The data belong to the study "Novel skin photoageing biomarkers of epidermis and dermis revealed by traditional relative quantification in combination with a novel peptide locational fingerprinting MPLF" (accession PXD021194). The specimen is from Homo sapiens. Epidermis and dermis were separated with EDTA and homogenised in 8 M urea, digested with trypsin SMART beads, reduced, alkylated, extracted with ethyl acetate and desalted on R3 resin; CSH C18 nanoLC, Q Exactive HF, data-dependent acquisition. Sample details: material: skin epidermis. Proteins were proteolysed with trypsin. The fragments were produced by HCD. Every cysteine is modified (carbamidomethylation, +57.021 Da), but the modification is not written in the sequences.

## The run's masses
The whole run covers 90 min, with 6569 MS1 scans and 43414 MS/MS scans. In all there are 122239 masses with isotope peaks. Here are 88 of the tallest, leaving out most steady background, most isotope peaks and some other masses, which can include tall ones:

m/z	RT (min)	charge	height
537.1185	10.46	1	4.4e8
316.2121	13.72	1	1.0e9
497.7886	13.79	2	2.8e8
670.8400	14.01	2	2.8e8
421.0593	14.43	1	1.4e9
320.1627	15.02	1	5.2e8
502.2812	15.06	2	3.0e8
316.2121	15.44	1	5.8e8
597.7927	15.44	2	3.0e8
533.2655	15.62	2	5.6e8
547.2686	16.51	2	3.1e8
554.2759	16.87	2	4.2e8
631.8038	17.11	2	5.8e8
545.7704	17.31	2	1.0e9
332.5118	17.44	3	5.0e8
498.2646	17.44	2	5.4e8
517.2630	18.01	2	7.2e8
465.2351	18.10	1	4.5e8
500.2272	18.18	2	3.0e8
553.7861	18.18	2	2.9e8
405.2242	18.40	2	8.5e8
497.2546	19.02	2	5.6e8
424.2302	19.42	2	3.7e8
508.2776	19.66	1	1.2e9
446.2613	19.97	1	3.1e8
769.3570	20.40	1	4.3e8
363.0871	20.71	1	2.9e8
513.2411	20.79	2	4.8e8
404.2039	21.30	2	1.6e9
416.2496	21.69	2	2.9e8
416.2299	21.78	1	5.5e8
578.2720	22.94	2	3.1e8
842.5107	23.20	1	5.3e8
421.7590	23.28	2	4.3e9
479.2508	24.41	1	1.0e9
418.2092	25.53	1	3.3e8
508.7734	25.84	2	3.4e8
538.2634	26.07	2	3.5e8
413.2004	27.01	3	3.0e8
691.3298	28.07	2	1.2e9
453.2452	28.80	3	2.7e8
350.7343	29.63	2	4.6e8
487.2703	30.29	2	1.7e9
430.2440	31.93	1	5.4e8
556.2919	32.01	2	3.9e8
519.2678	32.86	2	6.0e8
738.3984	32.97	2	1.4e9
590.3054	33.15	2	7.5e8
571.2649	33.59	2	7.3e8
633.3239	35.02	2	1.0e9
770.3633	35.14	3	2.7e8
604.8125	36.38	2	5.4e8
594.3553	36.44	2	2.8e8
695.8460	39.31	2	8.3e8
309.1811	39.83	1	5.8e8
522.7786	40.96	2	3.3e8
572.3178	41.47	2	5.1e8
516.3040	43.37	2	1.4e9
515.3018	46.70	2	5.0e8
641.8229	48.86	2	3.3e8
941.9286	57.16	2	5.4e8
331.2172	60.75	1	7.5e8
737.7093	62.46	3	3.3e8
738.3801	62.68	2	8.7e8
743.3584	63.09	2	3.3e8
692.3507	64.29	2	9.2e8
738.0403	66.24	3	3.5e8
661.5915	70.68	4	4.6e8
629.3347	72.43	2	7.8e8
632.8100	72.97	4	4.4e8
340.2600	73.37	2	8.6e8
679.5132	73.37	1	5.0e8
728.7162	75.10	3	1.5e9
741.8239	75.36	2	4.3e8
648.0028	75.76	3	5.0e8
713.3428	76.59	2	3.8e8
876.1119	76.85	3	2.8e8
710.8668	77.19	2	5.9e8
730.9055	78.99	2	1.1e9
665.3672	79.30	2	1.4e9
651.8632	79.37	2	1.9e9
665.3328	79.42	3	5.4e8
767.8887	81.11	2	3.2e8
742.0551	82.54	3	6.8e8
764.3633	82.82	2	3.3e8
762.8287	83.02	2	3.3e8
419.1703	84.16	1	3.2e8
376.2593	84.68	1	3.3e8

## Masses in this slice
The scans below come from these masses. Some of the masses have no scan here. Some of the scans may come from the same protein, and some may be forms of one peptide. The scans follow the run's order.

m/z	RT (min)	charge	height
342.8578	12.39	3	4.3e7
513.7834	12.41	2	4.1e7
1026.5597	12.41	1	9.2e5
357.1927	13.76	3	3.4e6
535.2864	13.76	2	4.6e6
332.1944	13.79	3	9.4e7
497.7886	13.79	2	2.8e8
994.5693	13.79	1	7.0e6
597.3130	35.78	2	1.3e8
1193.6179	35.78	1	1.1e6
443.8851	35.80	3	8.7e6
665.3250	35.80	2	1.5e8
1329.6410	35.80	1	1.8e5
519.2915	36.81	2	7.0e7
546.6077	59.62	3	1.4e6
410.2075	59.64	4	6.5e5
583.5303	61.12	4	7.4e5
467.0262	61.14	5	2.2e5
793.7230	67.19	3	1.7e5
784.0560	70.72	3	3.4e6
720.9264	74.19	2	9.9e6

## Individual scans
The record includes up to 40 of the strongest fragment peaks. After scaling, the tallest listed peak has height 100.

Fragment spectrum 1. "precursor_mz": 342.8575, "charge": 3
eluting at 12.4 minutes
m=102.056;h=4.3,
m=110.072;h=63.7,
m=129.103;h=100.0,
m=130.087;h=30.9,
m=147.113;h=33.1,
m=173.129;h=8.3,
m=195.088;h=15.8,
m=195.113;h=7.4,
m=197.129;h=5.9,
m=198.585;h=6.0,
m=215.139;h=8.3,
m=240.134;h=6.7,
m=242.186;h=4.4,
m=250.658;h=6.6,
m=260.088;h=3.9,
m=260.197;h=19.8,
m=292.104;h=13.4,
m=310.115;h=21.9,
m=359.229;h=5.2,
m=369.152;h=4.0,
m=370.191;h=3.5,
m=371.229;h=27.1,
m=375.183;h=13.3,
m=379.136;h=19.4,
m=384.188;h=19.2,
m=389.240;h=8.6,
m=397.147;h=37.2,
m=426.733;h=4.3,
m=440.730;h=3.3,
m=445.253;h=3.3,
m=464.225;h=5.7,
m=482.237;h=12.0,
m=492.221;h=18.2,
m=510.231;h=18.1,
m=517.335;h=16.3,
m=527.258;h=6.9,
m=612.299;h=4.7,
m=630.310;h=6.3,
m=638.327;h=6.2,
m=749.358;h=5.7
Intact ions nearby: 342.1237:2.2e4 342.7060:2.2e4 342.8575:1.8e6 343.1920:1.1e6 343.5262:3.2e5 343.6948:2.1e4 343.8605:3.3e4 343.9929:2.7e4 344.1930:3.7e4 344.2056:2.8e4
Matched peaks: 129.10 y1-H2O; 110.07 immonium H; 397.15 b4; 147.11 y1; 130.09 y1-NH3; 371.23 y3-H2O; 310.12 b3; 260.20 y2; 379.14 b4-H2O; 384.19 b7^2; 492.22 b5-H2O; 510.23 b5; 517.34 y4; 195.09 b2; 292.10 b3-H2O; 375.18 b7-H2O^2; 482.24 a5; 389.24 y3; 250.66 y4-NH3^2; 638.33 b6; 749.36 b7-H2O; 359.23 y6^2; 242.19 y2-H2O; 102.06 immonium E; 369.15 a4; 260.09 int. GDS; 445.25 y8^2; 440.73 b8^2
Assignment: HGDSLKEIK
Confidence: 99%
Source protein: Keratin, type II cytoskeletal 2 epidermal (KRT2, P35908) (or a close relative)

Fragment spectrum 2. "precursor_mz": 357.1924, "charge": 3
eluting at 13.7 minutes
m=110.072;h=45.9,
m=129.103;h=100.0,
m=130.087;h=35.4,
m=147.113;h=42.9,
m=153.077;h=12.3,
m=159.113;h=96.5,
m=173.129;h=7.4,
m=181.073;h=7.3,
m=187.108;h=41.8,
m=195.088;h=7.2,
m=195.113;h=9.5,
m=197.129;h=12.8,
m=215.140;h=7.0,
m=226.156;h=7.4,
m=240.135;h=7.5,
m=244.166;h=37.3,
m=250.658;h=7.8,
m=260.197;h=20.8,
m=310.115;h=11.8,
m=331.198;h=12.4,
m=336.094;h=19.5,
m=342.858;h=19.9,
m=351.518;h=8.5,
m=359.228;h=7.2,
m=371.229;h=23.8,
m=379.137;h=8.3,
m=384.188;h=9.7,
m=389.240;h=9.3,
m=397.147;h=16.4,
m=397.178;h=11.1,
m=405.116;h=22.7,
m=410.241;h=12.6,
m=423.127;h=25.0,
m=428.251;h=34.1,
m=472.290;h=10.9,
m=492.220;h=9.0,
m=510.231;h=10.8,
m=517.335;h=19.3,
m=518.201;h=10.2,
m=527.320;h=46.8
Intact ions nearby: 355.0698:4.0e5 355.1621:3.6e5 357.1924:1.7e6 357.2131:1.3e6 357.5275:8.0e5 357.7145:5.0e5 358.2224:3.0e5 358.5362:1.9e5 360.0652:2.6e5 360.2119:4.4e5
Relative to scan 1, this peptide measures about 43.00 Da heavier. The peaks in common include that scan's b2, b3, b4, b5, y1, y2 and y3.
Matched peaks: 129.10 y1-H2O; 527.32 int. LK[+43.0058]EI; 110.07 immonium H; 147.11 y1; 130.09 y1-NH3; 371.23 y3-H2O; 260.20 y2; 397.15 b4; 310.12 b3; 397.18 b7-NH3^2; 510.23 b5; 389.24 y3; 492.22 b5-H2O; 351.52 parent-NH3^3; 379.14 b4-H2O; 195.09 b2
Assignment: HGDSLK[+43.0058]EIK
Confidence: 85%
Source protein: Keratin, type II cytoskeletal 2 epidermal (KRT2, P35908) (or a close relative)

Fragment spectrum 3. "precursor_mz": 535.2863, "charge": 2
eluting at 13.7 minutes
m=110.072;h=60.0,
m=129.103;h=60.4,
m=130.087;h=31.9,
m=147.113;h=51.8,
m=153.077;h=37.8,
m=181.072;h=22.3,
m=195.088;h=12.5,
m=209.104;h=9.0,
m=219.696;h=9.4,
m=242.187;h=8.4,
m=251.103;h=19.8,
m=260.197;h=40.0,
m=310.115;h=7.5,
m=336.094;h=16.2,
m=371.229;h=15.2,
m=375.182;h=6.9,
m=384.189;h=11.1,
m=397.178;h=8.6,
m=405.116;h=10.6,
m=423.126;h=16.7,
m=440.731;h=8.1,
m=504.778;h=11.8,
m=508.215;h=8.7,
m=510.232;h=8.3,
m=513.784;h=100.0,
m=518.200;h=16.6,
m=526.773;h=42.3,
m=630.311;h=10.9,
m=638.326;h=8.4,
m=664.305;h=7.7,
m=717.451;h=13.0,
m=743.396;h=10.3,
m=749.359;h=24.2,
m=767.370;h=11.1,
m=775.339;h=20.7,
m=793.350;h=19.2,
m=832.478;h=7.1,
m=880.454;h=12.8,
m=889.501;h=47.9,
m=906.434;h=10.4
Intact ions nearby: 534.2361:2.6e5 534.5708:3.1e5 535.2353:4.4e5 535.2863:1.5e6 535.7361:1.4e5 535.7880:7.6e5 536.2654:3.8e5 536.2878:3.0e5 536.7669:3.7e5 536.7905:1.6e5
Matched peaks: -
Assignment: no reliable match

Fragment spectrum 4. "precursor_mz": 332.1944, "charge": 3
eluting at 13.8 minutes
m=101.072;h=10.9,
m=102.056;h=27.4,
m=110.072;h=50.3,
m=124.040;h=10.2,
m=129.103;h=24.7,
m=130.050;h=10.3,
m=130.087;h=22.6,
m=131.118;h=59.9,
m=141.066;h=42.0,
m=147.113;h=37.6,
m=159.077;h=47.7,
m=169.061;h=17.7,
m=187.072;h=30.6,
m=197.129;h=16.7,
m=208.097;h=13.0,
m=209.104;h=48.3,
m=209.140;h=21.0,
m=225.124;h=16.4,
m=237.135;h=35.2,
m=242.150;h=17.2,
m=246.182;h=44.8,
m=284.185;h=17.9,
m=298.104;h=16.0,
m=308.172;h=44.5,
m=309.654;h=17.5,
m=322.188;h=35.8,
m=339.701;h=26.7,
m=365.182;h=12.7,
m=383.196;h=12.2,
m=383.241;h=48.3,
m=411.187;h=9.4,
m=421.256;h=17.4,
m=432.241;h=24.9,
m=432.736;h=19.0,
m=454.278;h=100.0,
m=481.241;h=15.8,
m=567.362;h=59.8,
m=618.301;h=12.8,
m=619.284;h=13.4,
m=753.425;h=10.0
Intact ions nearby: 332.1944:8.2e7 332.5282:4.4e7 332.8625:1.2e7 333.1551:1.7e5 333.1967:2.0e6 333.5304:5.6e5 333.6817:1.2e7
Matched peaks: 454.28 y4; 567.36 y5; 110.07 immonium H; 209.10 int. AH; 383.24 y3; 159.08 int. GE-CO; 246.18 y2; 308.17 int. AHV; 147.11 y1; 322.19 int. IAH; 237.14 int. HV; 187.07 int. GE; 102.06 immonium E; 339.70 y6-H2O^2; 432.24 y8-H2O^2; 129.10 y1-H2O; 130.09 y1-NH3; 209.14 int. HV-CO; 432.74 y8-NH3^2; 284.19 y5^2; 169.06 int. GE-H2O; 421.26 int. IAHV; 242.15 b2; 225.12 b2-NH3; 101.07 immonium Q; 753.43 y7; 411.19 b4-NH3
Assignment: LQGEIAHVK
Confidence: 99%
Source protein: Keratin, type II cytoskeletal 2 epidermal (KRT2, P35908) (or a close relative)

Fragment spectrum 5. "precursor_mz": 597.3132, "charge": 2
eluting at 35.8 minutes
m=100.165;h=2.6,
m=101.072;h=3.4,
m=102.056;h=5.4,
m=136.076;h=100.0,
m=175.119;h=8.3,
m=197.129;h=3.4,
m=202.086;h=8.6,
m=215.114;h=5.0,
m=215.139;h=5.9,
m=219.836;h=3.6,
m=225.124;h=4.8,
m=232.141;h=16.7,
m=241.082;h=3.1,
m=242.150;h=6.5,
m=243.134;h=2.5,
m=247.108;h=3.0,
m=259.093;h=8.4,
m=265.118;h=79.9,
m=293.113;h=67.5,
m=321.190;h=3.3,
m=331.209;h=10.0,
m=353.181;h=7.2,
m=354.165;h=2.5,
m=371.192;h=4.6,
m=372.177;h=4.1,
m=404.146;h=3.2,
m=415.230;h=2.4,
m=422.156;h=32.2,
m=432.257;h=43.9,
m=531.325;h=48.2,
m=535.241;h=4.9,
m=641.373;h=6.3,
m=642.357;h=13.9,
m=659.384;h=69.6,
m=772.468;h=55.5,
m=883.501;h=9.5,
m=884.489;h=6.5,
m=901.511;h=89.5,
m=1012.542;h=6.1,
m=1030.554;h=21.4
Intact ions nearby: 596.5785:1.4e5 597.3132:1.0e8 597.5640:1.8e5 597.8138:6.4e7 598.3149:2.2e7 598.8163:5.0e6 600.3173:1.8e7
Matched peaks: 136.08 immonium Y; 901.51 y8; 265.12 a2; 659.38 y6; 293.11 b2; 772.47 y7; 531.33 y5; 432.26 y4; 422.16 b3; 1030.55 y9; 232.14 y2; 642.36 y6-NH3; 331.21 y3; 883.50 y8-H2O; 259.09 int. EE; 175.12 y1; 353.18 int. ELQ-H2O; 884.49 y8-NH3; 242.15 int. LQ; 641.37 y6-H2O; 1012.54 y9-H2O; 215.14 int. EL-CO; 102.06 immonium E; 215.11 y2-NH3; 535.24 b4; 225.12 int. EL-H2O; 371.19 int. ELQ; 372.18 int. EEL; 101.07 immonium Q; 321.19 y6-H2O^2; 404.15 b3-H2O; 241.08 int. EE-H2O; 243.13 int. EL; 354.17 int. EEL-H2O; 415.23 y4-NH3
Assignment: YEELQVTVGR
Confidence: 99%
Source protein: Keratin, type II cytoskeletal 2 epidermal (KRT2, P35908) (or a close relative)

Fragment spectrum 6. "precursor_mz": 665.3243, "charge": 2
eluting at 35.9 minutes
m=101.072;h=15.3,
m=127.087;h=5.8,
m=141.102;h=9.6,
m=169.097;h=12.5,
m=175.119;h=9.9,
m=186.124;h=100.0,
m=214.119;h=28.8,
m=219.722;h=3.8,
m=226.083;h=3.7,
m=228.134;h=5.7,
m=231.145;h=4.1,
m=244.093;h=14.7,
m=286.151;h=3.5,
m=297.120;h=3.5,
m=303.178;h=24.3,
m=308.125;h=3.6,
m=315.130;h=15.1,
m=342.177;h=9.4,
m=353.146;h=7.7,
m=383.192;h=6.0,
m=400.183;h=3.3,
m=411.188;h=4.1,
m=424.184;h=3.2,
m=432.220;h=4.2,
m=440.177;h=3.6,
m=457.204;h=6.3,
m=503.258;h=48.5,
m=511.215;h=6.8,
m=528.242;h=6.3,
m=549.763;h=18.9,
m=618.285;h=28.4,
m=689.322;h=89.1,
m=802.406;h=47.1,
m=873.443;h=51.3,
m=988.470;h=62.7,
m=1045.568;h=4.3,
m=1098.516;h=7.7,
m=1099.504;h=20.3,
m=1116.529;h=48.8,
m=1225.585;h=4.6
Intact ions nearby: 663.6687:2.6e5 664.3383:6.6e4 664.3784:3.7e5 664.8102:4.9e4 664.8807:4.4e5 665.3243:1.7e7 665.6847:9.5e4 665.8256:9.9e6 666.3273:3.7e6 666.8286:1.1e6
Matched peaks: 186.12 a2; 689.32 y6; 988.47 y9; 873.44 y8; 1116.53 y10; 503.26 y4; 802.41 y7; 214.12 b2; 618.29 y5; 303.18 y2; 1099.50 y10-NH3; 549.76 y10-H2O^2; 101.07 immonium Q; 315.13 int. QDA; 244.09 int. QD; 175.12 y1; 342.18 b3; 1098.52 y10-H2O; 511.22 b5-NH3; 457.20 b4; 528.24 b5; 228.13 int. VQ; 432.22 y3; 440.18 b4-NH3; 286.15 y2-NH3
Assignment: NVQDAIADAEQR
Confidence: 99%
Source protein: Keratin, type II cytoskeletal 2 epidermal (KRT2, P35908) (or a close relative)

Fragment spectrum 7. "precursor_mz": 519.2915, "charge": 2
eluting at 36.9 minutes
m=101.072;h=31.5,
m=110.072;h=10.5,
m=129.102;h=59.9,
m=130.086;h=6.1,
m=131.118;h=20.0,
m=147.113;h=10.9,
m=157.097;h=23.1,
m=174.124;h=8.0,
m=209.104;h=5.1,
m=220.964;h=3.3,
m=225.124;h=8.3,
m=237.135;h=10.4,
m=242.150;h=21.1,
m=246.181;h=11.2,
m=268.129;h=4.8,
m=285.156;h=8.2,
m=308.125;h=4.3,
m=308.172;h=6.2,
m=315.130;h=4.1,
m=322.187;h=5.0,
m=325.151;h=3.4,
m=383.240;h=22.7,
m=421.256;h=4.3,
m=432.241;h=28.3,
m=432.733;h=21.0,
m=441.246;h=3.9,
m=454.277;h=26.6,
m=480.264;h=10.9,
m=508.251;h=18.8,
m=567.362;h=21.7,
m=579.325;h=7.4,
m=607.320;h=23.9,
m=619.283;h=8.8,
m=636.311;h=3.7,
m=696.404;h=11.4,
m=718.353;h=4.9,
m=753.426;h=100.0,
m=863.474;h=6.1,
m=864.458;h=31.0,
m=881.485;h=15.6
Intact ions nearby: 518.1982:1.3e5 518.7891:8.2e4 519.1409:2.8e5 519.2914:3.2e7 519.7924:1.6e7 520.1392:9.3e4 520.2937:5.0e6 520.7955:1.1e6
Relative to scan 4, this peptide measures about 43.01 Da heavier. Recurring here: scan 4's y1, y2, y3, y4, y5 and y7. Shifted by that mass: scan 4's b2 to 285.16.
Matched peaks: 753.43 y7; 129.10 a1; 101.07 immonium Q; 864.46 y8-NH3; 432.24 y8-H2O^2; 454.28 y4; 157.10 b1; 383.24 y3; 567.36 y5; 432.73 y8-NH3^2; 881.49 y8; 696.40 y6; 246.18 y2; 147.11 y1; 110.07 immonium H; 237.14 int. HV; 285.16 b2; 308.17 int. AHV; 863.47 y8-H2O; 130.09 y1-NH3; 209.10 int. AH; 322.19 int. IAH; 268.13 b2-NH3; 421.26 int. IAHV; 315.13 int. QGE; 441.25 y8^2; 325.15 b3-NH3
Assignment: [+43.0058]-LQGEIAHVK
Confidence: 80%
Source protein: Keratin, type II cytoskeletal 2 epidermal (KRT2, P35908) (or a close relative), if the peptide is right

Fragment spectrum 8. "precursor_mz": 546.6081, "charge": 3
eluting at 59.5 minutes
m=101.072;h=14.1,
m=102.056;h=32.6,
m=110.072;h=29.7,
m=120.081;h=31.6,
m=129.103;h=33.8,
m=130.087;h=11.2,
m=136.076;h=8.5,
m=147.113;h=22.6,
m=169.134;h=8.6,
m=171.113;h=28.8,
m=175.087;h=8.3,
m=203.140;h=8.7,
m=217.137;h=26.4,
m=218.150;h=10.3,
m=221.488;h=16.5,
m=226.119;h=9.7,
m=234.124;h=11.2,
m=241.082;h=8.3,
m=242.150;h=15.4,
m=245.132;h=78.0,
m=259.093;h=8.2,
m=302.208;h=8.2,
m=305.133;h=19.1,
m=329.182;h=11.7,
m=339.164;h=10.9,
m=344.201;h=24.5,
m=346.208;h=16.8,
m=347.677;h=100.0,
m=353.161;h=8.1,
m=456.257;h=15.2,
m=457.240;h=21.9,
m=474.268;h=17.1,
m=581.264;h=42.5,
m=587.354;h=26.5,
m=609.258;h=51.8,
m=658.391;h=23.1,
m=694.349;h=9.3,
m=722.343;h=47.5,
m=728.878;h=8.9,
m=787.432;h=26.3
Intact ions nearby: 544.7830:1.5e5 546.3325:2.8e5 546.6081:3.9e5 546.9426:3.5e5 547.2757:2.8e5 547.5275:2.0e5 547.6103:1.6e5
Matched peaks: 609.26 b5; 722.34 b6; 581.26 a5; 129.10 y1-H2O; 102.06 immonium E; 587.35 y5; 787.43 y7; 658.39 y6; 147.11 y1; 457.24 y4-NH3; 305.13 b5^2; 474.27 y4; 346.21 y3; 456.26 y4-H2O; 101.07 immonium Q; 329.18 y3-NH3; 130.09 y1-NH3; 218.15 y2; 226.12 b2-NH3; 694.35 a6; 353.16 b6-NH3^2
Assignment: NKLNDLEEALQQAK with an aluminium ion in place of three protons (+23.958 Da); the site is not settled
Confidence: 90%
Source protein: Keratin, type II cytoskeletal 2 epidermal (KRT2, P35908) (or a close relative)

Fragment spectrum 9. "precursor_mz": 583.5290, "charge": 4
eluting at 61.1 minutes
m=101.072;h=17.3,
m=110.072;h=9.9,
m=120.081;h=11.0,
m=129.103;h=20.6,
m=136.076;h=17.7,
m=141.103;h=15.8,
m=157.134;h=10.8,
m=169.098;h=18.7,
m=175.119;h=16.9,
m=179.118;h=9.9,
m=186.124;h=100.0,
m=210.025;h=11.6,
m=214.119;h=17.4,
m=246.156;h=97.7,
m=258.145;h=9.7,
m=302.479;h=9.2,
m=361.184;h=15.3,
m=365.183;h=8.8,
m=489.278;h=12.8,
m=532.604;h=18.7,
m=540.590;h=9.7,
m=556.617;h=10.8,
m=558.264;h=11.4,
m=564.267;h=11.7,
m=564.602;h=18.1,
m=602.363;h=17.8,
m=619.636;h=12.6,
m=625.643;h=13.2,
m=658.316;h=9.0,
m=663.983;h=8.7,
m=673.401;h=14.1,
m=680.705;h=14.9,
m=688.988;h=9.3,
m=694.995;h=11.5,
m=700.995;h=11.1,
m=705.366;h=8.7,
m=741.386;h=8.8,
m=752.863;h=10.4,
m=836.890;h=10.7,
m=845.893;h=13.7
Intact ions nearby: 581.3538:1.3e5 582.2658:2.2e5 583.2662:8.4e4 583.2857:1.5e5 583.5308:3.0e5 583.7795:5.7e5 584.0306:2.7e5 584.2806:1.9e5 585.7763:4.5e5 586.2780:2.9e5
Matched peaks: 186.12 a2; 246.16 y2; 564.60 y15^3+i; 602.36 y5; 214.12 b2; 101.07 immonium Q; 175.12 y1; 361.18 y3; 673.40 y6; 845.89 y15^2; 625.64 y17^3; 489.28 y4; 564.27 y15^3; 836.89 y15-H2O^2; 110.07 immonium H; 540.59 y14^3; 705.37 y12^2; 663.98 y18^3
Assignment: NVQDAIADAEQRGEHALKDAR with an aluminium ion in place of three protons (+23.958 Da); the site is not settled
Confidence: 90%
Source protein: Keratin, type II cytoskeletal 2 epidermal (KRT2, P35908) (or a close relative)

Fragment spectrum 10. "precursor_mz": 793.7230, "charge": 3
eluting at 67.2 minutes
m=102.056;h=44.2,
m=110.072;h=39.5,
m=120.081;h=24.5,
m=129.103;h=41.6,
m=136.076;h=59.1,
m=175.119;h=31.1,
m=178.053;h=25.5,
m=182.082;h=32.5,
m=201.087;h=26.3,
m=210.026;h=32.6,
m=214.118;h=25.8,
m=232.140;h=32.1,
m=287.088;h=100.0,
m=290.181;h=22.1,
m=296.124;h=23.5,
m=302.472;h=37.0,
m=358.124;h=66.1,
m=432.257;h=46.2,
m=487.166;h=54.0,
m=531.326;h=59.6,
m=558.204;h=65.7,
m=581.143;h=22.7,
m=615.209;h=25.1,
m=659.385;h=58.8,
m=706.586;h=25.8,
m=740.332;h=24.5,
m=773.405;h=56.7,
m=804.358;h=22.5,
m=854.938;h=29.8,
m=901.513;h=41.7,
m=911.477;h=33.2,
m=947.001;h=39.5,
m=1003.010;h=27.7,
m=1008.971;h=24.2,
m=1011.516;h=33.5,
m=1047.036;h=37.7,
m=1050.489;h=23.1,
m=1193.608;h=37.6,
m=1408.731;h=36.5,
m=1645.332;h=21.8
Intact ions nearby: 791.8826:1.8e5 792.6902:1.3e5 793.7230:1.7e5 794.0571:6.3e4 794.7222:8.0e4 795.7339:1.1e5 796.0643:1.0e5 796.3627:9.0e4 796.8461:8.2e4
Compared with scan 5, this peptide measures about 1185.54 Da heavier. Recurring here: scan 5's y1, y2, y4, y5, y6 and y8.
Matched peaks: 287.09 b2; 358.12 b3; 558.20 b5; 531.33 y5; 136.08 immonium Y; 659.39 y6; 773.41 y13^2; 487.17 b4; 432.26 y4; 102.06 immonium E; 901.51 y8; 947.00 y16^2; 110.07 immonium H; 1047.04 y18^2; 1193.61 y10; 1408.73 y12; 1011.52 y17^2; 911.48 y15^2; 232.14 y2; 175.12 y1; 854.94 y14^2; 1003.01 y17-NH3^2; 201.09 int. EA
Assignment: [+27.9949]-EEAEALYHSKYEELQVTVGR
Confidence: 90%
Source protein: Keratin, type II cytoskeletal 2 epidermal (KRT2, P35908) (or a close relative)

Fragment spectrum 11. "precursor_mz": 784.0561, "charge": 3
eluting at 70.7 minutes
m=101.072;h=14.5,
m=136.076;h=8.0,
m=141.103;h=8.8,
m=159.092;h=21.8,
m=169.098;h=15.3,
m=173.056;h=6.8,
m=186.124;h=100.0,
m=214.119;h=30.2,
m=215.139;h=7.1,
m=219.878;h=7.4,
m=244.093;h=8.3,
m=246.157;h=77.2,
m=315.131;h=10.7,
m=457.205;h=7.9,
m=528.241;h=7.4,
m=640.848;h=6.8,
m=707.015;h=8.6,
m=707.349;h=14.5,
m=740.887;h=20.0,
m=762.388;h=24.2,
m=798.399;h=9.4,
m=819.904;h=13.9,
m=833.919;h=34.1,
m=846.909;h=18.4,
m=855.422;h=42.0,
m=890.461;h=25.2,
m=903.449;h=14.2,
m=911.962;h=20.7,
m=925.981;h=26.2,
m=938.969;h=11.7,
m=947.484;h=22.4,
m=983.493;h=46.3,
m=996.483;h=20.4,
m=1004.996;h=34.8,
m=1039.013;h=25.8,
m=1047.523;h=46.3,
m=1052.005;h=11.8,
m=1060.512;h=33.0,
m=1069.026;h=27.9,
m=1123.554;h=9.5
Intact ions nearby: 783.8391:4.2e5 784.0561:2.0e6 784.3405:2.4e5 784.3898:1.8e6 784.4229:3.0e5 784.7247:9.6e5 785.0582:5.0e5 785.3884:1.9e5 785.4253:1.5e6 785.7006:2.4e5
Matched peaks: -
Assignment: no confident match

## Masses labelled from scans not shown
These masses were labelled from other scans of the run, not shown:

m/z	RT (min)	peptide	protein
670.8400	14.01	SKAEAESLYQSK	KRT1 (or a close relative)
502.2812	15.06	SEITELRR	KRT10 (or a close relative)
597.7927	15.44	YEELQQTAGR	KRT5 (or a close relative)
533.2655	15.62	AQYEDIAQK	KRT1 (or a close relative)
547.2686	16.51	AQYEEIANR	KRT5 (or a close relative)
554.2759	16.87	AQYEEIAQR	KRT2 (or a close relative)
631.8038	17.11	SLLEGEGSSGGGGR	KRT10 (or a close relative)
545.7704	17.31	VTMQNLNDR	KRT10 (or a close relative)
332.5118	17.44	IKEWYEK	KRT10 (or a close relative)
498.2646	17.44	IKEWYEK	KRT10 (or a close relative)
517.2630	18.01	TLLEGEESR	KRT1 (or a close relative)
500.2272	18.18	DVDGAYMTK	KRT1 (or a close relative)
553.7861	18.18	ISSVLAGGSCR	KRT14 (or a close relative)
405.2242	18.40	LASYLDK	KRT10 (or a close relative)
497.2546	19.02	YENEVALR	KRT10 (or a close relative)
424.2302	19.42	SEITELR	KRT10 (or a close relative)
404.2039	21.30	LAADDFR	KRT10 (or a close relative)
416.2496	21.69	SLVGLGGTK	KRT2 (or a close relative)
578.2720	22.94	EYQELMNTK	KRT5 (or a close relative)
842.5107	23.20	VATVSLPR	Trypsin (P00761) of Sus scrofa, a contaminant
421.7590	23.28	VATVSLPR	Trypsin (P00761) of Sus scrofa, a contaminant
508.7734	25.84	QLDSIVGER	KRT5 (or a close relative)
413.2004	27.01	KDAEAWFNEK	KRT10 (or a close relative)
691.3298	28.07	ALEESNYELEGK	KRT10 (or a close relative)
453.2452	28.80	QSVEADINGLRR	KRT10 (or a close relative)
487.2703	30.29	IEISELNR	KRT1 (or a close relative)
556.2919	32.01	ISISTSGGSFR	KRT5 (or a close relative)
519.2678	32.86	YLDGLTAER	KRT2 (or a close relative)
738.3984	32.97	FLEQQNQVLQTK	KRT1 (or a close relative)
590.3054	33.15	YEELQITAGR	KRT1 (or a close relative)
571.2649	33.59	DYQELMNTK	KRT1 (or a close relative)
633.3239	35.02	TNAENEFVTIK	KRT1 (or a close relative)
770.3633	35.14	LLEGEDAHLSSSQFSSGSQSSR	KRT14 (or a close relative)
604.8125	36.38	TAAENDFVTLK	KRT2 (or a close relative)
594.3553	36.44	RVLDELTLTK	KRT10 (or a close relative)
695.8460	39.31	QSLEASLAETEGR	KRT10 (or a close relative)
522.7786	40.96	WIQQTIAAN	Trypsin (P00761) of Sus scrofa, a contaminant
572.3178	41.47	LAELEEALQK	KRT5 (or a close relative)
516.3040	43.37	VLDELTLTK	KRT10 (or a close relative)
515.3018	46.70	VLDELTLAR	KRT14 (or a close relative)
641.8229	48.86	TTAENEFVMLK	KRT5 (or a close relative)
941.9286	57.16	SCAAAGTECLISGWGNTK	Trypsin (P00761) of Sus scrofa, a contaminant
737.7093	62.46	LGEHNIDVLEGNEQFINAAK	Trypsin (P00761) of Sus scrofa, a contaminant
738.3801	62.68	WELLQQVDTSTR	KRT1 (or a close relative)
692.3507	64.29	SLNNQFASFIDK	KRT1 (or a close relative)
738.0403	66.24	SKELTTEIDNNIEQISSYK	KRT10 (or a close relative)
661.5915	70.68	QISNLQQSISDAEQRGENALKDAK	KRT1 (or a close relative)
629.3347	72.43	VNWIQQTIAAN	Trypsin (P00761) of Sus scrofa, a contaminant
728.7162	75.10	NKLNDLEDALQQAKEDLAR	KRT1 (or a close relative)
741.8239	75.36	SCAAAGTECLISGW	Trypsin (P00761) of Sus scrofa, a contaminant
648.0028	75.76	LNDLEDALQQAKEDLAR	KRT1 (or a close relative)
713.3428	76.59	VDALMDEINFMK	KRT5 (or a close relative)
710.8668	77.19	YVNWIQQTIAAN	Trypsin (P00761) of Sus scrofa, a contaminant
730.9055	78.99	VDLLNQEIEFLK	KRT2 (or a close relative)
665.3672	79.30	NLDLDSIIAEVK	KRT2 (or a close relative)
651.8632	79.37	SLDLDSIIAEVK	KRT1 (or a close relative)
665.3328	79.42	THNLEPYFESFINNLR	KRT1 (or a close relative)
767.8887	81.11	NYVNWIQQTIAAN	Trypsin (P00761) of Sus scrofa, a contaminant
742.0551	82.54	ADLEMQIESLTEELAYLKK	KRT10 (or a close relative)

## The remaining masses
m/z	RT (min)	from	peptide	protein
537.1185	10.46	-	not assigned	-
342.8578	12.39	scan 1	HGDSLKEIK	KRT2 (or a close relative)
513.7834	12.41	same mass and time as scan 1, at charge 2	HGDSLKEIK	KRT2 (or a close relative)
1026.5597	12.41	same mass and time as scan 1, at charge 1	HGDSLKEIK	KRT2 (or a close relative)
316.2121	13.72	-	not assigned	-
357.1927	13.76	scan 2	HGDSLK[+43.0058]EIK	KRT2 (or a close relative)
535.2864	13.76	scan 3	not assigned	-
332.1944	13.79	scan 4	LQGEIAHVK	KRT2 (or a close relative)
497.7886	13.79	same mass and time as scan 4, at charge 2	LQGEIAHVK	KRT2 (or a close relative)
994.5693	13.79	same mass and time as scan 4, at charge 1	LQGEIAHVK	KRT2 (or a close relative)
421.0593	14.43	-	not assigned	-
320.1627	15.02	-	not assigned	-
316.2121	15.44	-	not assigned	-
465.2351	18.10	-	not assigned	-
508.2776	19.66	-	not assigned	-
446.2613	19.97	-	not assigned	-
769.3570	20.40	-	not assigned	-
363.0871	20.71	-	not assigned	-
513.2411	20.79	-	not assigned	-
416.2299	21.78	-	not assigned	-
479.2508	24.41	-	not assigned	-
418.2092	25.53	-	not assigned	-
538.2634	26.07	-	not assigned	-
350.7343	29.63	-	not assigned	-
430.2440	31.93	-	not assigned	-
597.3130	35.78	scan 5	YEELQVTVGR	KRT2 (or a close relative)
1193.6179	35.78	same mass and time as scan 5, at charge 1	YEELQVTVGR	KRT2 (or a close relative)
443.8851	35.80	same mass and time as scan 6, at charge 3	NVQDAIADAEQR	KRT2 (or a close relative)
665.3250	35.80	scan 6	NVQDAIADAEQR	KRT2 (or a close relative)
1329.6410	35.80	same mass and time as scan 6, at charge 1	NVQDAIADAEQR	KRT2 (or a close relative)
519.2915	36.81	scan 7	[+43.0058]-LQGEIAHVK (uncertain)	KRT2 (or a close relative), if the peptide is right
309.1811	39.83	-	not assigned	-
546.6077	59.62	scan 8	NKLNDLEEALQQAK plus an aluminium ion in place of three protons (+23.958 Da), site not determined	KRT2 (or a close relative)
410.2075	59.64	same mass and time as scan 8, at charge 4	NKLNDLEEALQQAK, carrying an aluminium ion in place of three protons (+23.958 Da) at an undetermined site	KRT2 (or a close relative)
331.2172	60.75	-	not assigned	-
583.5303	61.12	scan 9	NVQDAIADAEQRGEHALKDAR plus an aluminium ion in place of three protons (+23.958 Da), site not determined	KRT2 (or a close relative)
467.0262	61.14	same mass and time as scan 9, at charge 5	NVQDAIADAEQRGEHALKDAR plus an aluminium ion in place of three protons (+23.958 Da), site not determined	KRT2 (or a close relative)
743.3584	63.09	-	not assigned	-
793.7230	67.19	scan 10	[+27.9949]-EEAEALYHSKYEELQVTVGR	KRT2 (or a close relative)
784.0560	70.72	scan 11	not assigned	-
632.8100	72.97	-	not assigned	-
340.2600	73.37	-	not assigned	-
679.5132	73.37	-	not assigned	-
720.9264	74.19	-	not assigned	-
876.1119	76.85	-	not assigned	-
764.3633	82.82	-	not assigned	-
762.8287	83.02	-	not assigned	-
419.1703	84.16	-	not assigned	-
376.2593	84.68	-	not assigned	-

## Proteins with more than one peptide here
- Scans 1, 2, 4, 5, 6, 8, 9 and 10: 7 peptides of Keratin, type II cytoskeletal 2 epidermal (KRT2, P35908). These scans cover residues 365-393, 406-414 and 419-453 of its 639 residues. Scan 7 may belong here too.